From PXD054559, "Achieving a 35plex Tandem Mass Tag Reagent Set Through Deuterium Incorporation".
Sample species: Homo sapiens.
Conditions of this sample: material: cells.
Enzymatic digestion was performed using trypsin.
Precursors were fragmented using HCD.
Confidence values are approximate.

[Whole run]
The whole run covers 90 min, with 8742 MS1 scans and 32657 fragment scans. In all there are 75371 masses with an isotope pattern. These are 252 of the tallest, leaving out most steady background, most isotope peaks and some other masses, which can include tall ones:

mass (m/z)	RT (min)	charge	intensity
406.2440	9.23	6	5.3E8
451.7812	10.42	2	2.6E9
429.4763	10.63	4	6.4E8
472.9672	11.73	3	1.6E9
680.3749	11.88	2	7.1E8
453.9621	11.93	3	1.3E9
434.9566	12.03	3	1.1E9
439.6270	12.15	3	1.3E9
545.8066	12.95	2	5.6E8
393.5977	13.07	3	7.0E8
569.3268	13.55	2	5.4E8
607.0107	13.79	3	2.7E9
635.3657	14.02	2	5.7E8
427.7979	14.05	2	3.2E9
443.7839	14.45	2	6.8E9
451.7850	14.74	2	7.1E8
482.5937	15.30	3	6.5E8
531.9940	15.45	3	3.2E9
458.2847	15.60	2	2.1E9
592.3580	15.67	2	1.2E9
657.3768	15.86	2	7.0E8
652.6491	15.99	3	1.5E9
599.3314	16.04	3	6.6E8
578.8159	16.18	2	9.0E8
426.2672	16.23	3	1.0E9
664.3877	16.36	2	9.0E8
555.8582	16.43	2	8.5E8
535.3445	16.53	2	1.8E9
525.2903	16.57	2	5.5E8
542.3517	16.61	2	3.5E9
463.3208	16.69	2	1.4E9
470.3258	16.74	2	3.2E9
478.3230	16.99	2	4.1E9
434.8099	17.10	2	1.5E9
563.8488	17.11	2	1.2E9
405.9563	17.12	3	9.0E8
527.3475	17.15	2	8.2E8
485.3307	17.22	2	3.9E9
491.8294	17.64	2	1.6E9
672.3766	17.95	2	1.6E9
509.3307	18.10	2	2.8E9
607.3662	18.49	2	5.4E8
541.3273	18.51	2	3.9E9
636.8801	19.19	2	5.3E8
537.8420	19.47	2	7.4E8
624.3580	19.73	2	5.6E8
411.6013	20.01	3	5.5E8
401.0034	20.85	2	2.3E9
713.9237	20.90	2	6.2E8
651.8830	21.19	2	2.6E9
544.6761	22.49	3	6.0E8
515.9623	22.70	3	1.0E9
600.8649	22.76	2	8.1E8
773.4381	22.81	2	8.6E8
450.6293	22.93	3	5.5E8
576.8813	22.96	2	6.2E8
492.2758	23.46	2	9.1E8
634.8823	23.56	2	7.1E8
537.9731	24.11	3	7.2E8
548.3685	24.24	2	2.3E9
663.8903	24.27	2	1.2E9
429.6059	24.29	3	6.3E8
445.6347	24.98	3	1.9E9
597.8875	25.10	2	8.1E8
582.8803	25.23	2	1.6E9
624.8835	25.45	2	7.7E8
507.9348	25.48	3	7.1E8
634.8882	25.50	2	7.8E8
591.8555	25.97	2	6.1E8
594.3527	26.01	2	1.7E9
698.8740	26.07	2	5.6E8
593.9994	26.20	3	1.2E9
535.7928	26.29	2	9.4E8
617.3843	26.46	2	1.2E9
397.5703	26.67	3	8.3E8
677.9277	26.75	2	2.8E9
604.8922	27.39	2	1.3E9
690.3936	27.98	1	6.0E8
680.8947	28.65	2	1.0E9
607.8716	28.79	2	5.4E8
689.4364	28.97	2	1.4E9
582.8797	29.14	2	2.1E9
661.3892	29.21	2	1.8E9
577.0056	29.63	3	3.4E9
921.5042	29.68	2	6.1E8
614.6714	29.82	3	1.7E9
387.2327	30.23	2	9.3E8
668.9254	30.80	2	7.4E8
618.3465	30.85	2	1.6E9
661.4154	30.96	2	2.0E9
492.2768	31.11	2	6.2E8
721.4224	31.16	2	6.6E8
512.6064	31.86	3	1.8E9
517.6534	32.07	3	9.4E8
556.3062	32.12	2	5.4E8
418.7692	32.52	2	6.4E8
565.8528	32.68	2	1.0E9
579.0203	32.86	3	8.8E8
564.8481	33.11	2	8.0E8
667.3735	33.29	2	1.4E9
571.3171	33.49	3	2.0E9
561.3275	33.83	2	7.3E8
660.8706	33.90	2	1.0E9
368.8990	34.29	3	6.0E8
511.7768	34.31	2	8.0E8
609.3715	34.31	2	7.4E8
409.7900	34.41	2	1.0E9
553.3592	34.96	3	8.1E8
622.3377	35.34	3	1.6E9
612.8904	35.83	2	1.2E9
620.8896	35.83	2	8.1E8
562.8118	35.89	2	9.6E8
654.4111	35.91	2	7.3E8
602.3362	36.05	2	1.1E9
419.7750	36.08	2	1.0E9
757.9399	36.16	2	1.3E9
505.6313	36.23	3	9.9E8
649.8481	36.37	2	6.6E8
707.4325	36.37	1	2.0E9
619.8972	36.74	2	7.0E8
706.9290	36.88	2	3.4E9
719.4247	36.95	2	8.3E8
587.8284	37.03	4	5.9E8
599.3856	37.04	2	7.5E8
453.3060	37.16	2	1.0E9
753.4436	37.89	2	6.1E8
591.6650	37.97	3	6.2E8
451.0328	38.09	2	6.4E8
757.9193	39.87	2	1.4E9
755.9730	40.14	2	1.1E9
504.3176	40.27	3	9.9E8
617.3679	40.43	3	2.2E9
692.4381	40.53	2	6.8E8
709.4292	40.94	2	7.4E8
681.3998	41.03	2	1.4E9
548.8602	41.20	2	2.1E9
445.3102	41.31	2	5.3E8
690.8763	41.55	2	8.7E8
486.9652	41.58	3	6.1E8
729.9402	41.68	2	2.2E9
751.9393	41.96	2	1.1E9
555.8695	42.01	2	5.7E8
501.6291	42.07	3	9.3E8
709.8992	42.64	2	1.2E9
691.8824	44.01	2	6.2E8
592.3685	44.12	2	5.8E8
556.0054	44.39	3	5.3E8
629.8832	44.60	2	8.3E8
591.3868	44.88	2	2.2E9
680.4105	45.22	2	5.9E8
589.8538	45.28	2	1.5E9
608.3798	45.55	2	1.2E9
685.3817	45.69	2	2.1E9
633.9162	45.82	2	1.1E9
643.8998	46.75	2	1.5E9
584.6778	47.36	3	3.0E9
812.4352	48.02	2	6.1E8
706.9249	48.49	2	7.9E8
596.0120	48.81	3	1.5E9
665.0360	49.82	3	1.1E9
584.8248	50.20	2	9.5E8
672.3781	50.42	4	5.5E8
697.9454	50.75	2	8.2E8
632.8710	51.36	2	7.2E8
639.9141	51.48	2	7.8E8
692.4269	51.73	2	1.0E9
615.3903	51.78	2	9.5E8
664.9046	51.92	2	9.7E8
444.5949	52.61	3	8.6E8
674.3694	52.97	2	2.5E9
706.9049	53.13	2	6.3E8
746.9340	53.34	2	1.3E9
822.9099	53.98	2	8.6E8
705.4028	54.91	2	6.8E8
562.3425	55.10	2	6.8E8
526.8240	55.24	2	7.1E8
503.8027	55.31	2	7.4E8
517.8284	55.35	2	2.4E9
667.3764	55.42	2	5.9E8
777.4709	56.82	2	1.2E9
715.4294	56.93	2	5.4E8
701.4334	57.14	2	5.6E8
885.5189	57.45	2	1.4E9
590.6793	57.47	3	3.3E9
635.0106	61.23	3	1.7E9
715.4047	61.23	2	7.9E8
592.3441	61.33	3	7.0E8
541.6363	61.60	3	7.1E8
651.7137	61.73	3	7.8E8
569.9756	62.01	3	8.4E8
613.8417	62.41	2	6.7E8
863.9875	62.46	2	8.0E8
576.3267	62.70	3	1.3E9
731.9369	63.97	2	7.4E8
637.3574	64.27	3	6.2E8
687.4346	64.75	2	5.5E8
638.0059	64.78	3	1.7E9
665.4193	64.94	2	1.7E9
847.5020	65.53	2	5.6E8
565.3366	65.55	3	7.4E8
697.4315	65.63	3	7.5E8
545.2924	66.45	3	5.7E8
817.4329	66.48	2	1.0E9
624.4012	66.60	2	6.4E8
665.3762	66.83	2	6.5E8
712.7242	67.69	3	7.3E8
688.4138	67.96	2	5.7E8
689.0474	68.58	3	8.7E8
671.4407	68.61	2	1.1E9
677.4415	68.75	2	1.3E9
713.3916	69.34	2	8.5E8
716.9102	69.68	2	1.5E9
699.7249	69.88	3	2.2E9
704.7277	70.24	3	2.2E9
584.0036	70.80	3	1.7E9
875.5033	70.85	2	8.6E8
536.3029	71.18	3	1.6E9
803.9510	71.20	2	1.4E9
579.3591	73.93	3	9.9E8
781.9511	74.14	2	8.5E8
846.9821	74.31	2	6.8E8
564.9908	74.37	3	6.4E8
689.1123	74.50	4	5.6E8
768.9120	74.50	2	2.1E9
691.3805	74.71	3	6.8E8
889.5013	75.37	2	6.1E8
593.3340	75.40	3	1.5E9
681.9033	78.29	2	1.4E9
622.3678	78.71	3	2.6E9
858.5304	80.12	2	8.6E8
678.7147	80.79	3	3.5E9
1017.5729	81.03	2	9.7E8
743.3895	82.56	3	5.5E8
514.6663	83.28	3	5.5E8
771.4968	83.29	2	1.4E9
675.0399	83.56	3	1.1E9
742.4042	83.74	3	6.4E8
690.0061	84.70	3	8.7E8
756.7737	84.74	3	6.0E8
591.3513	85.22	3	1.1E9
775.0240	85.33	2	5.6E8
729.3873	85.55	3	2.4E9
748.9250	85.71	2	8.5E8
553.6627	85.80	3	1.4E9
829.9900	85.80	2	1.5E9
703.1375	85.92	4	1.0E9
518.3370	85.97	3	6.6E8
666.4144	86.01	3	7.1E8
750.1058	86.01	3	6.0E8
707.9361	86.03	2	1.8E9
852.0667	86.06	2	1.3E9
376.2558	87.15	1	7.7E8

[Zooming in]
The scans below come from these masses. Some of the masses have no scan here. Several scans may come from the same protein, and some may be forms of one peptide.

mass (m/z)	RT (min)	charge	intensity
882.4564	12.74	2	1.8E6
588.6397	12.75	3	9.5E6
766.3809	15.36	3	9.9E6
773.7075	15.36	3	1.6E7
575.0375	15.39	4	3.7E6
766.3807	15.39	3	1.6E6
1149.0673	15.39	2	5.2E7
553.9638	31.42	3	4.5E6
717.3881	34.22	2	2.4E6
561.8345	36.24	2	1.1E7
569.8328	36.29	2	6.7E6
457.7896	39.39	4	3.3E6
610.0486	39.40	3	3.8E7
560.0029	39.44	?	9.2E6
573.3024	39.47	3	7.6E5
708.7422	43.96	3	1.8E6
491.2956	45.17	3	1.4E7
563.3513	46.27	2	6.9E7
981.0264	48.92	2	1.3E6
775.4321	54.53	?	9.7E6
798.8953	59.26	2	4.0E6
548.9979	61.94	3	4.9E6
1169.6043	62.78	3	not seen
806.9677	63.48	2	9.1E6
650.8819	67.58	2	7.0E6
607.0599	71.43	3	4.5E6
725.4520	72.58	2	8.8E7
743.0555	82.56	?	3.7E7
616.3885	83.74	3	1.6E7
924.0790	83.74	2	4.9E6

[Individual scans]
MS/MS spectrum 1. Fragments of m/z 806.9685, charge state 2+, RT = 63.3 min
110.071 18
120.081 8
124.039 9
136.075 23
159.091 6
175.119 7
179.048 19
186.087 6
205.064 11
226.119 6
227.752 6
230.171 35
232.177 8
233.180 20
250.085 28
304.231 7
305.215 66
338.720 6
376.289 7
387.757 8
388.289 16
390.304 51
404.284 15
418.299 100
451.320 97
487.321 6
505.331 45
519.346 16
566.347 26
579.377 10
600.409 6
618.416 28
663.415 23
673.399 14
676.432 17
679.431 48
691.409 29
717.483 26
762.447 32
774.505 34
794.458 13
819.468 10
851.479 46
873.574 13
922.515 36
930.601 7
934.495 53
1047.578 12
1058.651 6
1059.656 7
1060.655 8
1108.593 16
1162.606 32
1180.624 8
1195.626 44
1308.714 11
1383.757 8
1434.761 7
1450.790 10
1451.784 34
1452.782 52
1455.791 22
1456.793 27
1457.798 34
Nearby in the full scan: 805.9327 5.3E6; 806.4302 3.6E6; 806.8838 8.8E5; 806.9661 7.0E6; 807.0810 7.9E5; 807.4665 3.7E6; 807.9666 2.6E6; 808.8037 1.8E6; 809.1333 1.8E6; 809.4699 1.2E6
Ions assigned: 451.320: y1 | 566.347: y2 | 679.431: y3 | 794.458: y4 | 851.479: y5 | 922.515: y6 | 1108.593: y7 | 1195.626: y8 | 418.299: b1 | 505.331: b2 | 691.409: b3 | 762.447: b4 | 819.468: b5 | 934.495: b6 | 1047.578: b7 | 1162.606: b8 | 487.321: b2-H2O | 673.399: b3-H2O | 390.304: a1 | 663.415: a3 | 159.091: immonium W | 305.215: intact tag
Peptide: [+304.2071]-ISWAGDLDK[+304.2071] (90%)

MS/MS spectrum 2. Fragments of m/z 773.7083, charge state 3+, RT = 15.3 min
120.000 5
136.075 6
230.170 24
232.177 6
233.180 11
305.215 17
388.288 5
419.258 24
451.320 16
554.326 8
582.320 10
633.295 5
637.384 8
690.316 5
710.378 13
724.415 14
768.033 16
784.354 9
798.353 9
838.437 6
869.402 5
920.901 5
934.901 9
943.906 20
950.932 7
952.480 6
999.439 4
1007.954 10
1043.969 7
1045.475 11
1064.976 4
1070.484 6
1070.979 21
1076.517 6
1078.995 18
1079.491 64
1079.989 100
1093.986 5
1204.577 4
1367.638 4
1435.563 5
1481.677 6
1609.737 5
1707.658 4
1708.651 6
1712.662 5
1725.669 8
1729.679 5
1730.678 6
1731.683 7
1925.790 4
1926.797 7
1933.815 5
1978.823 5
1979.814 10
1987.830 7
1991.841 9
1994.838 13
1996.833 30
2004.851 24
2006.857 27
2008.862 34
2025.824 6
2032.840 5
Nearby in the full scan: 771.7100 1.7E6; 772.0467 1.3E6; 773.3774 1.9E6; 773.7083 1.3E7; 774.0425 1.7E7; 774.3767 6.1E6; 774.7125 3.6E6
Ions assigned: 451.320: y1 | 637.384: y3 | 724.415: y4 | 1076.517: y7 | 1204.577: y8 | 1367.638: y9 | 1481.677: y10 | 1609.737: y11 | 869.402: y12(2+) | 950.932: y13(2+) | 419.258: b1 | 582.320: b2 | 710.378: b3 | 838.437: b4 | 952.480: b5 | 554.326: a2 | 768.033: p-NH3(3+) | 136.075: immonium Y | 305.215: intact tag
Peptide: [+304.2071]-NYQQNYQNSESGEK[+304.2071] + a sodium ion in place of a proton (+21.982 Da) (site open) (90%)

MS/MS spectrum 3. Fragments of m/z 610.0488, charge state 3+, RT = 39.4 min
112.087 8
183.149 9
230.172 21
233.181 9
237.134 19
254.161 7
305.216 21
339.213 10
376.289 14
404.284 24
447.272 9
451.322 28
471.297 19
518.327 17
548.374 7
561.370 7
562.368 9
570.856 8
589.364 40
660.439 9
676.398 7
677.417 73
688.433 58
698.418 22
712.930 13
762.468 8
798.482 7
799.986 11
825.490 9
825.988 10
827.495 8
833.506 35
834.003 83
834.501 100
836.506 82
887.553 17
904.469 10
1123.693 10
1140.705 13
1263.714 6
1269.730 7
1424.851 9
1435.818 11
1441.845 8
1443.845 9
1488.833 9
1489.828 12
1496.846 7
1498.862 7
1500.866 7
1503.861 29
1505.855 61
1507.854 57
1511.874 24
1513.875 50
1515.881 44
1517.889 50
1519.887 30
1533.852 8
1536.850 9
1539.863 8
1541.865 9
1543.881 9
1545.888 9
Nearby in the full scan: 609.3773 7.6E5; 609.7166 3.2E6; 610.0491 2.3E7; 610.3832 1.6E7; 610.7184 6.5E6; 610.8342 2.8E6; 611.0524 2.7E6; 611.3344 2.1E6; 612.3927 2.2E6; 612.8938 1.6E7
Ions assigned: 451.322: y1 | 677.417: y3 | 339.213: y3(2+) | 887.553: y5 | 1140.705: y7 | 570.856: y7(2+) | 1424.851: y10 | 712.930: y10(2+) | 404.284: b1 | 518.327: b2 | 589.364: b3 | 688.433: b4 | 471.297: b6(2+) | 1123.693: y7-NH3 | 376.289: a1 | 561.370: a3 | 660.439: a4 | 112.087: immonium R-NH3 | 305.216: intact tag
Peptide: [+304.2071]-VNAVPRPIPEK[+304.2071] (99%)

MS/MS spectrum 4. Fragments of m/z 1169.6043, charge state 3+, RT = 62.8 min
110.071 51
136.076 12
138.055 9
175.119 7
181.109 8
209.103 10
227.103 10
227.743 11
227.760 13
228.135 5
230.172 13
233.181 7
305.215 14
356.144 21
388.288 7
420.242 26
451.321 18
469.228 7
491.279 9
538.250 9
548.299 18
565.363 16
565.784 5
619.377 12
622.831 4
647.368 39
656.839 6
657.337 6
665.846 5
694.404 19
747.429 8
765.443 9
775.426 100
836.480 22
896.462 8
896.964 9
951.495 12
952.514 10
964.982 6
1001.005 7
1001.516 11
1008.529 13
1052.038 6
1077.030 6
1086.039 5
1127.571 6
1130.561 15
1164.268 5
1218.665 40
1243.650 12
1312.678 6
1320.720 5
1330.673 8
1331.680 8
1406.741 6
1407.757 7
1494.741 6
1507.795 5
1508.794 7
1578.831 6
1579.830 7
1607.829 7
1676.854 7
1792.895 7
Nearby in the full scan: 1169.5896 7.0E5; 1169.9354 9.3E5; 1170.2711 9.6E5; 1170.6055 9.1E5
Ions assigned: 451.321: y1 | 565.363: y2 | 694.404: y3 | 765.443: y4 | 836.480: y5 | 1008.529: y7 | 1218.665: y9 | 1406.741: y11 | 1507.795: y12 | 1578.831: y13 | 420.242: b1 | 491.279: b2 | 548.299: b3 | 647.368: b4 | 775.426: b5 | 1001.516: b7 | 1130.561: b8 | 1243.650: b9 | 1330.673: b10 | 964.982: b15(2+) | 747.429: y4-H2O | 1312.678: b10-H2O | 1086.039: b18-NH3(2+) | 619.377: a4 | 181.109: AH-CO internal | 209.103: AH internal | 227.103: PE internal | 228.135: VQ internal | 356.144: PEE internal | 469.228: PEEI internal | 110.071: immonium H | 136.076: immonium Y | 305.215: intact tag | 1331.680: b10 iso1 | 1508.794: y12 iso1 | 1579.830: y13 iso1
Peptide: [+304.2071]-DAGVQPEEISYINAHATSTPLGDAAENK[+304.2071] (99%)

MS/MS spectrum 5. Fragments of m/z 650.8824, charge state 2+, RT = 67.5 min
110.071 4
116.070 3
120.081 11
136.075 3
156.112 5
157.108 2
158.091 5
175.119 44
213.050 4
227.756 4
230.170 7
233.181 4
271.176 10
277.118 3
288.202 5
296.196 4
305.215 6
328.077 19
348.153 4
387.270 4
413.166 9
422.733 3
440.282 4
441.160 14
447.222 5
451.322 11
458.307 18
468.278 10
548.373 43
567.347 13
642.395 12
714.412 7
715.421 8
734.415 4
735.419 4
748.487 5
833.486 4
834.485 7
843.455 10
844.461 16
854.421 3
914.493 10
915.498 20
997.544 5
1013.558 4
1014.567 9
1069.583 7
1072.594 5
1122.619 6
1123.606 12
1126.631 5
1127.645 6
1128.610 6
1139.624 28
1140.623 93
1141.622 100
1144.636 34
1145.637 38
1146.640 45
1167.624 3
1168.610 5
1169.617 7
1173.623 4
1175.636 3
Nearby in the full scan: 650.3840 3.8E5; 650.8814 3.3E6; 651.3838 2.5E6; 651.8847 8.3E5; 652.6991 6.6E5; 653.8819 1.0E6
Ions assigned: 175.119: y1 | 288.202: y2 | 387.270: y3 | 458.307: y4 | 734.415: y6 | 833.486: y7 | 468.278: b1 | 567.347: b2 | 714.412: b3 | 843.455: b4 | 914.493: b5 | 1013.558: b6 | 157.108: y1-H2O | 158.091: y1-NH3 | 271.176: y2-NH3 | 440.282: a1 | 348.153: FEA internal | 447.222: VFEA internal | 120.081: immonium F | 136.075: immonium Y | 305.215: intact tag
Peptide: [+304.2071]-YVFEAVIR (99%)

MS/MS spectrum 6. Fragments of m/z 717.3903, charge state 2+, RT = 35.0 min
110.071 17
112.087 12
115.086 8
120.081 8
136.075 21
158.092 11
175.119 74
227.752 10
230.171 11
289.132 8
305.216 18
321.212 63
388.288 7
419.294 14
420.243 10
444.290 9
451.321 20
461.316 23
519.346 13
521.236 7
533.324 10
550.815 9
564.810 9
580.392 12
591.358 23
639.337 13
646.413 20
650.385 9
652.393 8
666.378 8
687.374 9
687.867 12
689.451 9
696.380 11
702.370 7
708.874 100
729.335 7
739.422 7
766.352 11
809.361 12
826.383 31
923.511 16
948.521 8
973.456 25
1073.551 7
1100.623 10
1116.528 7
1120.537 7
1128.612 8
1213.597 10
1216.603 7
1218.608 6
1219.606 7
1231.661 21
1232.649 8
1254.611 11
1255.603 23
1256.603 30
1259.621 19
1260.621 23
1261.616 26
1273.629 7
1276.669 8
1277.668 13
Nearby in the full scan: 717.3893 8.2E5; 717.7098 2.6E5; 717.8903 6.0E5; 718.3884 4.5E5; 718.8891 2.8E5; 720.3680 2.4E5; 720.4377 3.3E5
Ions assigned: 175.119: y1 | 729.335: y5 | 826.383: y6 | 973.456: y7 | 461.316: b1 | 1128.612: b6 | 564.810: b6(2+) | 158.092: y1-NH3 | 289.132: y2-NH3 | 809.361: y6-NH3 | 591.358: b2-NH3 | 948.521: b5-NH3 | 580.392: a2 | 1100.623: a6 | 708.874: p-NH3(2+) | 521.236: PPYY internal | 112.087: immonium R-NH3 | 120.081: immonium F | 136.075: immonium Y | 305.216: intact tag
Peptide: [+304.2071]-RFPPYYMR (99%)

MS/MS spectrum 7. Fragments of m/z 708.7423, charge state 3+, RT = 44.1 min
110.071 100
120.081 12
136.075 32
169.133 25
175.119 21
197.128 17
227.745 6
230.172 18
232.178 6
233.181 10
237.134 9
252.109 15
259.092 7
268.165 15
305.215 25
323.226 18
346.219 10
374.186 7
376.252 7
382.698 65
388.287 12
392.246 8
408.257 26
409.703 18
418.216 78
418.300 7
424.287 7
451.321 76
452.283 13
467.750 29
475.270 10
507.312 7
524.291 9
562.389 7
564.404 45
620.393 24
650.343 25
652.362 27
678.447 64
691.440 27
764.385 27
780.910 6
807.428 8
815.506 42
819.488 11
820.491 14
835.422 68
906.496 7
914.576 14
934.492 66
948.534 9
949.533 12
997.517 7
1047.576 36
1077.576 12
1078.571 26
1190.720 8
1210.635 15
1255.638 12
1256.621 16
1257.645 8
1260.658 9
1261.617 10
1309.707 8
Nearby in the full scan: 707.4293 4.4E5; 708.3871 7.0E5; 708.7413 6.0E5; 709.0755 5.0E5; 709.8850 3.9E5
Ions assigned: 451.321: y1 | 564.404: y2 | 678.447: y3 | 815.506: y4 | 408.257: y4(2+) | 914.576: y5 | 1190.720: y7 | 392.246: b1 | 650.343: b4 | 764.385: b5 | 835.422: b6 | 934.492: b7 | 1047.576: b8 | 1210.635: b9 | 1309.707: b10 | 780.910: b12(2+) | 807.428: a6 | 906.496: a7 | 237.134: VH internal | 252.109: HN internal | 110.071: immonium H | 136.075: immonium Y | 305.215: intact tag
Peptide: [+304.2071]-SGSNNAVIYVHNLK[+304.2071] (99%)

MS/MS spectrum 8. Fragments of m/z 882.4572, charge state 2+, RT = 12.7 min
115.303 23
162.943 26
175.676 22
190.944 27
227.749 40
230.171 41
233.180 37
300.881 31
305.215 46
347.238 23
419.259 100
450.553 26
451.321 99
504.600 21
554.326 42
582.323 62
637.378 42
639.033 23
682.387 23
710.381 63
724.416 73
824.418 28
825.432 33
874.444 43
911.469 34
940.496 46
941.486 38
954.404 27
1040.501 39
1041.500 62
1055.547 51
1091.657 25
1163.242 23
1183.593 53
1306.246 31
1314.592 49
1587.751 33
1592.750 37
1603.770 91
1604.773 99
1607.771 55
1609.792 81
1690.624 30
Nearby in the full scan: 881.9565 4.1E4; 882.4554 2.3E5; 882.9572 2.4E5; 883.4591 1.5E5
Relative to scan 2, the neutral mass is about 555.20 Da lighter. The peaks in common include scan 2's b1, b2, b3, y1, y3 and y4.
Ions assigned: 451.321: y1 | 637.378: y3 | 724.416: y4 | 940.496: y6 | 419.259: b1 | 582.323: b2 | 710.381: b3 | 824.418: b4 | 911.469: b5 | 1040.501: b6 | 554.326: a2 | 682.387: a3 | 305.215: intact tag
Peptide: [+304.2071]-NYQNSESGEK[+304.2071] (99%)

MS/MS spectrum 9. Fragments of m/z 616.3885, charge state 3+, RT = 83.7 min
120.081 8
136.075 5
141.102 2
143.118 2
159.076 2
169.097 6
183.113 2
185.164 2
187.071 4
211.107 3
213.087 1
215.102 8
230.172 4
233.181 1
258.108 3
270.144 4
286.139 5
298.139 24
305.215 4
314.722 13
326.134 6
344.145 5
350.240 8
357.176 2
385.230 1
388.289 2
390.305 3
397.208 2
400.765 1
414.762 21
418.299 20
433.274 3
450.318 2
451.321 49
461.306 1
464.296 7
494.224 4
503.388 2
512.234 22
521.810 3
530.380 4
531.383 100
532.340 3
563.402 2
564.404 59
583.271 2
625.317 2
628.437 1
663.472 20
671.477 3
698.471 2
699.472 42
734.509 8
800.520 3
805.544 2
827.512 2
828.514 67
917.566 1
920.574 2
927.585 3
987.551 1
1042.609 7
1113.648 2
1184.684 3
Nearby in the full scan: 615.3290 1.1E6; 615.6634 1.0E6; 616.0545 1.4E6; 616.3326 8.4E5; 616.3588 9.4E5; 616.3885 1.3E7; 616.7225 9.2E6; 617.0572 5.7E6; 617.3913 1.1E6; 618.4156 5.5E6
Ions assigned: 451.321: y1 | 564.404: y2 | 663.472: y3 | 734.509: y4 | 805.544: y5 | 920.574: y6 | 418.299: b1 | 531.383: b2 | 628.437: b3 | 699.472: b4 | 828.514: b5 | 927.585: b6 | 1042.609: b7 | 1113.648: b8 | 1184.684: b9 | 390.305: a1 | 503.388: a2 | 671.477: a4 | 800.520: a5 | 141.102: PA-CO internal | 159.076: DA-CO internal | 169.097: PA internal | 187.071: DA internal | 215.102: VD internal | 258.108: DAA internal | 286.139: VDA internal | 298.139: PAE internal | 326.134: EVD-H2O internal | 344.145: EVD internal | 357.176: VDAA internal | 397.208: PAEV internal | 512.234: PAEVD internal | 583.271: PAEVDA internal | 305.215: intact tag
Peptide: [+304.2071]-LLPAEVDAAVIK[+304.2071] (99%)

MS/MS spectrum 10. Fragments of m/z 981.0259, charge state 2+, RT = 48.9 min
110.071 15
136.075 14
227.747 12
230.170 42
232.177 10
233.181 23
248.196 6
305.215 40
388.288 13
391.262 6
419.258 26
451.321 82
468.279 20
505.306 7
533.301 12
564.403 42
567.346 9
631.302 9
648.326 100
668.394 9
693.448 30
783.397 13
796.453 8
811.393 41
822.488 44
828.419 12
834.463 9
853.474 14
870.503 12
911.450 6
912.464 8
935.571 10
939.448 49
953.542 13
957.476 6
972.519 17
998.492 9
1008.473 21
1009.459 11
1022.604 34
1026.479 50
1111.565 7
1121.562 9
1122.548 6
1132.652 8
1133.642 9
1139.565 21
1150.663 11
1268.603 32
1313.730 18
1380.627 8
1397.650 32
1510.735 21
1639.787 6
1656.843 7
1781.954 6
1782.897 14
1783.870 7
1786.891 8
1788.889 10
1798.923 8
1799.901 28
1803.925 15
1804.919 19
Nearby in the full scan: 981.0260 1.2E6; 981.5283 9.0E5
Ions assigned: 451.321: y1 | 564.403: y2 | 693.448: y3 | 822.488: y4 | 935.571: y5 | 1022.604: y6 | 1150.663: y7 | 1313.730: y8 | 419.258: b1 | 533.301: b2 | 648.326: b3 | 811.393: b4 | 939.448: b5 | 1026.479: b6 | 1139.565: b7 | 1268.603: b8 | 1397.650: b9 | 1510.735: b10 | 1132.652: y7-H2O | 1133.642: y7-NH3 | 631.302: b3-NH3 | 1008.473: b6-H2O | 1009.459: b6-NH3 | 1121.562: b7-H2O | 1122.548: b7-NH3 | 1380.627: b9-NH3 | 391.262: a1 | 505.306: a2 | 783.397: a4 | 911.450: a5 | 998.492: a6 | 1111.565: a7 | 972.519: p-NH3(2+) | 136.075: immonium Y | 305.215: intact tag
Peptide: [+304.2071]-NNDYQSIEELK[+304.2071] (99%)

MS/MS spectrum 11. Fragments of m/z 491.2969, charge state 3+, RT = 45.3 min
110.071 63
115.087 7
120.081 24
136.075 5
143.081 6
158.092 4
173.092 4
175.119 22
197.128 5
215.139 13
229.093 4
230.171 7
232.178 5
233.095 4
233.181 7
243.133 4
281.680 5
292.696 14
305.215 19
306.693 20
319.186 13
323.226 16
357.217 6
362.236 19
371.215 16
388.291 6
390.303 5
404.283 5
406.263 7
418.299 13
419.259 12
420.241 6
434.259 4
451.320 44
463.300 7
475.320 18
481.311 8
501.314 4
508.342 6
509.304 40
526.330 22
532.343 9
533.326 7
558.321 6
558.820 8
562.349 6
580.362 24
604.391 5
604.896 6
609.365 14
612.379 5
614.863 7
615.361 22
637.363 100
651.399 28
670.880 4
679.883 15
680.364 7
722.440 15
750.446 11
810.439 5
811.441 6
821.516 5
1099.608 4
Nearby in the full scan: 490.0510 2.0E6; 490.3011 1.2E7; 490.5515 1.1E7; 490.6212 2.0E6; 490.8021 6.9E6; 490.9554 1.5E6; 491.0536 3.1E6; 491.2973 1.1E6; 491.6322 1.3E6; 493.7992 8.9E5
Ions assigned: 451.320: y1 | 580.362: y2 | 651.399: y3 | 722.440: y4 | 362.236: b1 | 509.304: b2 | 637.363: b3 | 750.446: b4 | 562.349: y2-H2O | 281.680: y2-H2O(2+) | 481.311: a2 | 609.365: a3 | 115.087: AA-CO internal | 143.081: AA internal | 120.081: immonium F | 305.215: intact tag
Peptide: [+304.2071]-GFQIAAEK[+304.2071] (99%)

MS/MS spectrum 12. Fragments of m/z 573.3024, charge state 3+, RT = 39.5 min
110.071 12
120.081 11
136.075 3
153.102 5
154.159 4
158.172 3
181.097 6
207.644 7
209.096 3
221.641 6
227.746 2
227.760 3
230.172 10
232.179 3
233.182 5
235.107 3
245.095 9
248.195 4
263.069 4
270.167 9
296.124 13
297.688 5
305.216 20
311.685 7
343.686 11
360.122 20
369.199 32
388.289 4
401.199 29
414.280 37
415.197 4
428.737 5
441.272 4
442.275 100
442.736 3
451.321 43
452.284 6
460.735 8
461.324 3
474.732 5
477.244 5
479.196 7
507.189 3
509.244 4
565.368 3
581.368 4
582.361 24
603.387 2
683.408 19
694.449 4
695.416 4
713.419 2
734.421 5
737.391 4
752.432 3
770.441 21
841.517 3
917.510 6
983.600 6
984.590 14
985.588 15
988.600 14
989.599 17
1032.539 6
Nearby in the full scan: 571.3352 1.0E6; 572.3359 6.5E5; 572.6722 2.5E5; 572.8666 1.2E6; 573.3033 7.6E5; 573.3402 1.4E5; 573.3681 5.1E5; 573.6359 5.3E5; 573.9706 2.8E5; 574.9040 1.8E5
Ions assigned: 451.321: y1 | 582.361: y2 | 683.408: y3 | 770.441: y4 | 917.510: y5 | 1032.539: y6 | 442.275: b1 | 221.641: b1(2+) | 270.167: b2(2+) | 343.686: b3(2+) | 401.199: b4(2+) | 474.732: b5(2+) | 752.432: y4-H2O | 737.391: b4-CH4SO | 509.244: b6-H2O(2+) | 414.280: a1 | 235.107: FS internal | 245.095: PM[+15.9949] internal | 263.069: M[+15.9949]D internal | 360.122: PM[+15.9949]D internal | 507.189: PM[+15.9949]DF internal | 110.071: immonium H | 120.081: immonium F | 305.216: intact tag
Peptide: [+304.2071]-HPM[+15.9949]DFSTMK[+304.2071] (99%)

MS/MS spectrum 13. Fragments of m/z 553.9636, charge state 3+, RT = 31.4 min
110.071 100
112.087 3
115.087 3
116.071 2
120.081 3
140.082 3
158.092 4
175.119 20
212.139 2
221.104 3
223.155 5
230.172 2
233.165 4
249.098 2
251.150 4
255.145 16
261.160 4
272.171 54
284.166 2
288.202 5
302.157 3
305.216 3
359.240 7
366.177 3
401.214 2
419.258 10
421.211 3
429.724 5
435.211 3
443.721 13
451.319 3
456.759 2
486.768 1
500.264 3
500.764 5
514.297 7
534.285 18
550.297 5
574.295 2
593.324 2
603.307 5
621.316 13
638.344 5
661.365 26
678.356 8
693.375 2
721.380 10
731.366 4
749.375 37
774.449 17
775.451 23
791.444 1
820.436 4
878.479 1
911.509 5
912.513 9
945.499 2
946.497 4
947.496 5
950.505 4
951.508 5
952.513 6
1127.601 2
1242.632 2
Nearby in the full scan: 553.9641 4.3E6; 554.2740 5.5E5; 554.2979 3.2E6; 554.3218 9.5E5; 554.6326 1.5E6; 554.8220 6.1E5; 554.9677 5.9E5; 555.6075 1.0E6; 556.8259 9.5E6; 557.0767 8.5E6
Ions assigned: 175.119: y1 | 272.171: y2 | 401.214: y3 | 514.297: y4 | 661.365: y5 | 774.449: y6 | 911.509: y7 | 419.258: b1 | 534.285: b2 | 621.316: b3 | 749.375: b4 | 443.721: b5(2+) | 500.264: b6(2+) | 158.092: y1-NH3 | 255.145: y2-NH3 | 603.307: b3-H2O | 731.366: b4-H2O | 435.211: b5-NH3(2+) | 1242.632: b8-NH3 | 593.324: a3 | 721.380: a4 | 223.155: HL-CO internal | 233.165: LF-CO internal | 251.150: HL internal | 261.160: LF internal | 110.071: immonium H | 112.087: immonium R-NH3 | 120.081: immonium F | 305.216: intact tag
Peptide: [+304.2071]-NDSQHLFIEPR (99%)

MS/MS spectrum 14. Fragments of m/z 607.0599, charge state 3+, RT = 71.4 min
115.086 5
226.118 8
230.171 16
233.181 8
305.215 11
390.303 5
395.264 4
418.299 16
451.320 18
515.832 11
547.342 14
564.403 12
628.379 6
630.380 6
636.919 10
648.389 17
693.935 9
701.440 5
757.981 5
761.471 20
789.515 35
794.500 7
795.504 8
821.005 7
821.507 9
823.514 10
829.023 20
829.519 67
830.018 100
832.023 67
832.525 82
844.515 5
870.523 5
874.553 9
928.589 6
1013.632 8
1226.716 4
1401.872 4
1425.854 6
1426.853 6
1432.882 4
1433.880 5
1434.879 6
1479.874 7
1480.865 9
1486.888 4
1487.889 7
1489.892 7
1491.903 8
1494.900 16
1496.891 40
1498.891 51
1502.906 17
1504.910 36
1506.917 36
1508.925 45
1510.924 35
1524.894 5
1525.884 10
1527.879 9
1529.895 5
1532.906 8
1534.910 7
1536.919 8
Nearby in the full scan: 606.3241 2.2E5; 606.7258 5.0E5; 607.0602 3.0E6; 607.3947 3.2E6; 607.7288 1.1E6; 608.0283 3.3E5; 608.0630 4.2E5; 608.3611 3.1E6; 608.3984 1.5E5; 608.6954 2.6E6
Ions assigned: 451.320: y1 | 564.403: y2 | 789.515: y4 | 395.264: y4(2+) | 636.919: y8(2+) | 1401.872: y9 | 701.440: y9(2+) | 418.299: b1 | 547.342: b2 | 648.389: b3 | 761.471: b4 | 874.553: b5 | 515.832: b6(2+) | 928.589: y5-NH3 | 630.380: b3-H2O | 1013.632: b6-NH3 | 390.303: a1 | 305.215: intact tag
Peptide: [+304.2071]-LETLLRPQLK[+304.2071] (99%)

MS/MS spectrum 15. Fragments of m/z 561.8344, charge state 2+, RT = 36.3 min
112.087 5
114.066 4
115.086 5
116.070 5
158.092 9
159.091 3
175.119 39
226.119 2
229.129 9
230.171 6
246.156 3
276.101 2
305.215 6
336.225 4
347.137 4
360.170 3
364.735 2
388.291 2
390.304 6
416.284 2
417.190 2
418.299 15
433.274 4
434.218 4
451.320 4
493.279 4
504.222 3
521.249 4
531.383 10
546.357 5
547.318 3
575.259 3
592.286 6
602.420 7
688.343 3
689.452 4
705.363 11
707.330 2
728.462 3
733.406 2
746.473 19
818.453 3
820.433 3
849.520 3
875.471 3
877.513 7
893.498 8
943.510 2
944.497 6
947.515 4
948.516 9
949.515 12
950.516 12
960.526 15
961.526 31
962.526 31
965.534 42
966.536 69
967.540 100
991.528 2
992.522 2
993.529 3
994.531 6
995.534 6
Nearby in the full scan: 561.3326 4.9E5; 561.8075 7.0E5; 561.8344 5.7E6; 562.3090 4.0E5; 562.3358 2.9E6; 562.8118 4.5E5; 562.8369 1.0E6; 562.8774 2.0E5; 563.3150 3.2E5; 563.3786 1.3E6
Ions assigned: 175.119: y1 | 246.156: y2 | 521.249: y5 | 592.286: y6 | 418.299: b1 | 531.383: b2 | 602.420: b3 | 746.473: b5 | 877.513: b6 | 158.092: y1-NH3 | 229.129: y2-NH3 | 360.170: y3-NH3 | 504.222: y5-NH3 | 575.259: y6-NH3 | 688.343: y7-NH3 | 728.462: b5-H2O | 390.304: a1 | 849.520: a6 | 276.101: GSM internal | 347.137: AGSM internal | 112.087: immonium R-NH3 | 305.215: intact tag
Peptide: [+304.2071]-LLAGSMAR (45%); alternatively [+304.2071]-LLGASMAR (30%)

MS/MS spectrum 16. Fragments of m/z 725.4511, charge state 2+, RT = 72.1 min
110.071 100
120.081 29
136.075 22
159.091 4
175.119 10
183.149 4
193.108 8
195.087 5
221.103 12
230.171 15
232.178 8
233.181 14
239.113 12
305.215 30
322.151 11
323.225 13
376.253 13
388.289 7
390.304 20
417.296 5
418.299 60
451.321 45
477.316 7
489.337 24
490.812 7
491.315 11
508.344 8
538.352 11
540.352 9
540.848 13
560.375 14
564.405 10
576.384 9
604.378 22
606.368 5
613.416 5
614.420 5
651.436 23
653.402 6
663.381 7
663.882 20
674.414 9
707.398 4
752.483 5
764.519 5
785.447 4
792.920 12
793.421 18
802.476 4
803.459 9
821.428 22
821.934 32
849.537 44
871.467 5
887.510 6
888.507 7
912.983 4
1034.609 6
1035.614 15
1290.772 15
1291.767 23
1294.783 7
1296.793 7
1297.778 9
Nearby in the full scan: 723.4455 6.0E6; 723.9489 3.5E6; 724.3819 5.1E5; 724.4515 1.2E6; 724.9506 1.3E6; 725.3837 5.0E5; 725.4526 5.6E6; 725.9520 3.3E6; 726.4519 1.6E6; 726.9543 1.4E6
Ions assigned: -
Peptide: no reliable match

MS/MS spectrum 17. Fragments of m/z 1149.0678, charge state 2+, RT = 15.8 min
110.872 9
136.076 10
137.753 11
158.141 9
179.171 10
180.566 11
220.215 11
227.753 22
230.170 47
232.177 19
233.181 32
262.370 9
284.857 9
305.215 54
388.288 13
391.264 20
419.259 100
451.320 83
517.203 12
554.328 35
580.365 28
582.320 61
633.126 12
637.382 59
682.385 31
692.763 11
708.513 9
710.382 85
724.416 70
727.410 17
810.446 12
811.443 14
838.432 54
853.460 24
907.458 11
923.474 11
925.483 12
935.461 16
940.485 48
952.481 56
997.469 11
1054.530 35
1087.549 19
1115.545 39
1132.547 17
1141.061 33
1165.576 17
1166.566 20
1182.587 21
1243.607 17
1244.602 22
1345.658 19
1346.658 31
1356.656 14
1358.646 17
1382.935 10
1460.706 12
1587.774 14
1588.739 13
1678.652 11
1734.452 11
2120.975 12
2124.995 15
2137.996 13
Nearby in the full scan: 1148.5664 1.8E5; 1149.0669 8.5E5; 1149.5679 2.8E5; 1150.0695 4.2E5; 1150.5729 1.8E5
Compared with scan 2, the neutral mass is about 21.98 Da lighter. The peaks in common include that scan's b1, b2, b3, b4, b5, y1, y3 and y4. Moved by the same mass: that scan's y7 to 1054.530, y8 to 1182.587, y9 to 1345.658, y11 to 1587.774.
Ions assigned: 451.320: y1 | 580.365: y2 | 637.382: y3 | 724.416: y4 | 853.460: y5 | 940.485: y6 | 1054.530: y7 | 1182.587: y8 | 1345.658: y9 | 1587.774: y11 | 419.259: b1 | 582.320: b2 | 710.382: b3 | 838.432: b4 | 952.481: b5 | 1115.545: b6 | 1243.607: b7 | 923.474: y6-NH3 | 1165.576: y8-NH3 | 935.461: b5-NH3 | 391.264: a1 | 554.328: a2 | 682.385: a3 | 810.446: a4 | 1087.549: a6 | 136.076: immonium Y | 305.215: intact tag | 1244.602: b7 iso1 | 1346.658: y9 iso1
Peptide: [+304.2071]-NYQQNYQNSESGEK[+304.2071] (99%)

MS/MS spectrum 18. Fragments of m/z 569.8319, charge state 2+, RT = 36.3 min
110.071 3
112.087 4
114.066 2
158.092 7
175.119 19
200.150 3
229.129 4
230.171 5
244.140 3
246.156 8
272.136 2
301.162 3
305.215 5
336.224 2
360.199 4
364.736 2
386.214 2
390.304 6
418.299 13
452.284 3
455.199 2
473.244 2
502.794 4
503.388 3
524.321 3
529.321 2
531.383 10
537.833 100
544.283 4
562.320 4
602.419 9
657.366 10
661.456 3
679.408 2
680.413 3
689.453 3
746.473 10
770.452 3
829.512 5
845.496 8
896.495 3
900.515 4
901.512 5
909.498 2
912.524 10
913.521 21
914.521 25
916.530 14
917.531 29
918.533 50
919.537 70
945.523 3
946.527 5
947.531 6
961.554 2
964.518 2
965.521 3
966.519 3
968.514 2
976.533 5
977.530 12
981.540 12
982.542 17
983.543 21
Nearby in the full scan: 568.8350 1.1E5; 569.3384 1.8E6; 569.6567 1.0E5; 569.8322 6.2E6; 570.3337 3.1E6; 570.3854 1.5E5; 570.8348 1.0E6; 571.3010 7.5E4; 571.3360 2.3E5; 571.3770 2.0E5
Ions assigned: 175.119: y1 | 246.156: y2 | 418.299: b1 | 531.383: b2 | 746.473: b5 | 158.092: y1-NH3 | 229.129: y2-NH3 | 544.283: y6-CH4SO | 657.366: y7-CH4SO | 829.512: b6-CH4SO | 946.527: b7-H2O | 390.304: a1 | 503.388: a2 | 537.833: p-CH4SO(2+) | 112.087: immonium R-NH3 | 305.215: intact tag
Peptide: [+304.2071]-LLGASM[+15.9949]AR (90%)

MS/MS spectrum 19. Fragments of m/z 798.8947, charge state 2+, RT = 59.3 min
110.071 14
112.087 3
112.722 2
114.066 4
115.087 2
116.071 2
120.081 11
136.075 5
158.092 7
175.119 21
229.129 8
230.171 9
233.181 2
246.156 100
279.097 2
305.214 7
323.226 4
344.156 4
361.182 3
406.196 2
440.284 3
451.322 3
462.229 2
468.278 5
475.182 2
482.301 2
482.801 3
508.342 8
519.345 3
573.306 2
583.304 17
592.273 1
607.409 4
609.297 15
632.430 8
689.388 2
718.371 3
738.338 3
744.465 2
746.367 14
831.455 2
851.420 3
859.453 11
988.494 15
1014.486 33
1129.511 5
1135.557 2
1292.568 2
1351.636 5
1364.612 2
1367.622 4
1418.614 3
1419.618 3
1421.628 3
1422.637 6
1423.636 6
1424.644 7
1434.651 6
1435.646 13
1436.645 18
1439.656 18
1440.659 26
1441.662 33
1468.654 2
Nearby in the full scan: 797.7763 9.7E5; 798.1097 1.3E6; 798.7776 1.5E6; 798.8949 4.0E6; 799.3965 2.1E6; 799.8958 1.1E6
Ions assigned: 175.119: y1 | 246.156: y2 | 361.182: y3 | 462.229: y4 | 609.297: y5 | 738.338: y6 | 851.420: y7 | 1014.486: y8 | 1129.511: y9 | 468.278: b1 | 583.304: b2 | 746.367: b3 | 859.453: b4 | 988.494: b5 | 1135.557: b6 | 1351.636: b8 | 158.092: y1-NH3 | 229.129: y2-NH3 | 344.156: y3-NH3 | 592.273: y5-NH3 | 440.284: a1 | 718.371: a3 | 831.455: a4 | 279.097: DY internal | 406.196: YLE internal | 112.087: immonium R-NH3 | 120.081: immonium F | 136.075: immonium Y | 305.214: intact tag
Peptide: [+304.2071]-YDYLEFTDAR (99%)

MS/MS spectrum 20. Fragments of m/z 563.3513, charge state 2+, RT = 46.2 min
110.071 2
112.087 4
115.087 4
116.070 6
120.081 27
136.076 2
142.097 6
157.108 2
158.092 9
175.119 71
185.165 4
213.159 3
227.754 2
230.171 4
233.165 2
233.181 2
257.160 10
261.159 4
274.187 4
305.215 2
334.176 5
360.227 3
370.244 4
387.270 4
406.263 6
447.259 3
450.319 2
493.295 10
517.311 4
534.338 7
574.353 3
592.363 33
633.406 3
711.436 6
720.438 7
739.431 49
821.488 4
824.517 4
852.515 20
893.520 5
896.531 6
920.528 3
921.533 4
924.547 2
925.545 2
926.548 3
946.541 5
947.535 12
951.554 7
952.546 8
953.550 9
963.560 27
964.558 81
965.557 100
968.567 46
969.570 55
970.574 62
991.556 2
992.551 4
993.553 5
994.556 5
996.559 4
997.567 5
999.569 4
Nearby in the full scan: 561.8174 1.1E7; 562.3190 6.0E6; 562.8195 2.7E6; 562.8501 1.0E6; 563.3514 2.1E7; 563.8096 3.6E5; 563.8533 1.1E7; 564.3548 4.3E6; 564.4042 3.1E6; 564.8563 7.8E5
Ions assigned: 175.119: y1 | 274.187: y2 | 387.270: y3 | 534.338: y4 | 633.406: y5 | 720.438: y6 | 406.263: b1 | 493.295: b2 | 592.363: b3 | 739.431: b4 | 852.515: b5 | 157.108: y1-H2O | 158.092: y1-NH3 | 257.160: y2-NH3 | 370.244: y3-NH3 | 517.311: y4-NH3 | 574.353: b3-H2O | 711.436: a4 | 824.517: a5 | 334.176: SVF internal | 360.227: VFL internal | 447.259: SVFL internal | 112.087: immonium R-NH3 | 120.081: immonium F | 305.215: intact tag
Peptide: [+304.2071]-TSVFLVR (99%)

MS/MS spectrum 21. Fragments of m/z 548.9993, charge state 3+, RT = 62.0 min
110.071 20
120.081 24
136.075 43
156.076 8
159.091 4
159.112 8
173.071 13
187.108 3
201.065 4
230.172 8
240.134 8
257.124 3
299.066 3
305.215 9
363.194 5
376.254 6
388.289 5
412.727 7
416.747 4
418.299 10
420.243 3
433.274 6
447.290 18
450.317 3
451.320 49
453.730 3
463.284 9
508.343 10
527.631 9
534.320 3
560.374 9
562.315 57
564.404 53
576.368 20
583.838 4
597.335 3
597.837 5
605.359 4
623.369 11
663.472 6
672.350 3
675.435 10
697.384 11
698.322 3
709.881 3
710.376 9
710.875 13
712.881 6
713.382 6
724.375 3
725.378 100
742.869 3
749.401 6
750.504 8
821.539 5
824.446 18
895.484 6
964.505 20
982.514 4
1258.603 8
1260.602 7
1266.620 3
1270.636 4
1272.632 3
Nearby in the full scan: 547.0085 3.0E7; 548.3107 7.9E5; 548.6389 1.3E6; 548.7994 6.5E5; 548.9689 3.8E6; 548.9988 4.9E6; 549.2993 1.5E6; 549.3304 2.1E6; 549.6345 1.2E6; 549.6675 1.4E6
Ions assigned: 451.320: y1 | 564.404: y2 | 663.472: y3 | 750.504: y4 | 821.539: y5 | 433.274: b2 | 562.315: b3 | 725.378: b4 | 824.446: b5 | 895.484: b6 | 982.514: b7 | 964.505: b7-H2O | 534.320: a3 | 697.384: a4 | 159.112: SV-CO internal | 187.108: SV internal | 136.075: immonium Y | 305.215: intact tag
Peptide: [+304.2071]-GAEYVASVLK[+304.2071] (99%)

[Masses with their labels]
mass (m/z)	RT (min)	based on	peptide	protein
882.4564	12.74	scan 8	[+304.2071]-NYQNSESGEK[+304.2071]	YBX1
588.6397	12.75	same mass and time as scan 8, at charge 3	[+304.2071]-NYQNSESGEK[+304.2071]	YBX1
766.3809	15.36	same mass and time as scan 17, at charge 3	[+304.2071]-NYQQNYQNSESGEK[+304.2071]	YBX1
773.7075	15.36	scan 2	[+304.2071]-NYQQNYQNSESGEK[+304.2071] + a sodium ion in place of a proton (+21.982 Da) (site open)	YBX1
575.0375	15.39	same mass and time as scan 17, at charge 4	[+304.2071]-NYQQNYQNSESGEK[+304.2071]	YBX1
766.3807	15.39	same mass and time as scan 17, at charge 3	[+304.2071]-NYQQNYQNSESGEK[+304.2071]	YBX1
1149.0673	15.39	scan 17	[+304.2071]-NYQQNYQNSESGEK[+304.2071]	YBX1
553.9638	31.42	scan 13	[+304.2071]-NDSQHLFIEPR	GEMIN5
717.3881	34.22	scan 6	[+304.2071]-RFPPYYMR	YBX1
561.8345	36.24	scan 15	[+304.2071]-LLAGSMAR (only a guess)	-
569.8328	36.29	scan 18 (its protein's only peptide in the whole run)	[+304.2071]-LLGASM[+15.9949]AR	GALNTL6 (rests on one peptide)
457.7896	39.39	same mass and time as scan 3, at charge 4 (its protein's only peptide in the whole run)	[+304.2071]-VNAVPRPIPEK[+304.2071]	TM9SF3 (rests on one peptide)
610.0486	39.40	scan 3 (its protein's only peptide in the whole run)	[+304.2071]-VNAVPRPIPEK[+304.2071]	TM9SF3 (rests on one peptide)
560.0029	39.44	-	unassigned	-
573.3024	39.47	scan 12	[+304.2071]-HPM[+15.9949]DFSTMK[+304.2071]	BRD7
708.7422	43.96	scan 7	[+304.2071]-SGSNNAVIYVHNLK[+304.2071]	GEMIN5
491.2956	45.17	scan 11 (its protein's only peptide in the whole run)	[+304.2071]-GFQIAAEK[+304.2071]	IREB2 (rests on one peptide)
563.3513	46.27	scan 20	[+304.2071]-TSVFLVR	GEMIN5
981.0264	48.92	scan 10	[+304.2071]-NNDYQSIEELK[+304.2071]	BRD7
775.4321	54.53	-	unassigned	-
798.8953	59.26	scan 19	[+304.2071]-YDYLEFTDAR	ZZEF1
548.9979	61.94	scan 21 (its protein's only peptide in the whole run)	[+304.2071]-GAEYVASVLK[+304.2071]	SCIN (rests on one peptide)
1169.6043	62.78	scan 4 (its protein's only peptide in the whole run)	[+304.2071]-DAGVQPEEISYINAHATSTPLGDAAENK[+304.2071]	OXSM (rests on one peptide)
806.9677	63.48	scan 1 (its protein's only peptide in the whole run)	[+304.2071]-ISWAGDLDK[+304.2071]	MPZL1 (rests on one peptide)
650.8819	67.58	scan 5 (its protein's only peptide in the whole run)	[+304.2071]-YVFEAVIR	GAN (rests on one peptide)
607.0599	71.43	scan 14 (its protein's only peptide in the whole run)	[+304.2071]-LETLLRPQLK[+304.2071]	SYNJ2 (rests on one peptide)
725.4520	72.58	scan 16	unassigned	-
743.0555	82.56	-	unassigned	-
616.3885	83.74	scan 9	[+304.2071]-LLPAEVDAAVIK[+304.2071]	ZZEF1
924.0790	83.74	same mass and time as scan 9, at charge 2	[+304.2071]-LLPAEVDAAVIK[+304.2071]	ZZEF1

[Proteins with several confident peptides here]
- Scans 2, 6, 8 and 17: 3 peptides of Y-box-binding protein 1 (YBX1, P67809). These scans cover residues 157-170 and 192-199 of its 324 residues.
- Scans 7, 13 and 20: 3 peptides of Gem-associated protein 5 (GEMIN5, Q8TEQ6). These scans cover residues 34-40, 142-152 and 602-615 of its 1508 residues.
- Scans 9 and 19: 2 peptides of Zinc finger ZZ-type and EF-hand domain-containing protein 1 (ZZEF1, O43149). These scans cover residues 1135-1144 and 2147-2158 of its 2961 residues.
- Scans 10 and 12: 2 peptides of Bromodomain-containing protein 7 (BRD7, Q9NPI1). These scans cover residues 174-182 and 187-197 of its 651 residues.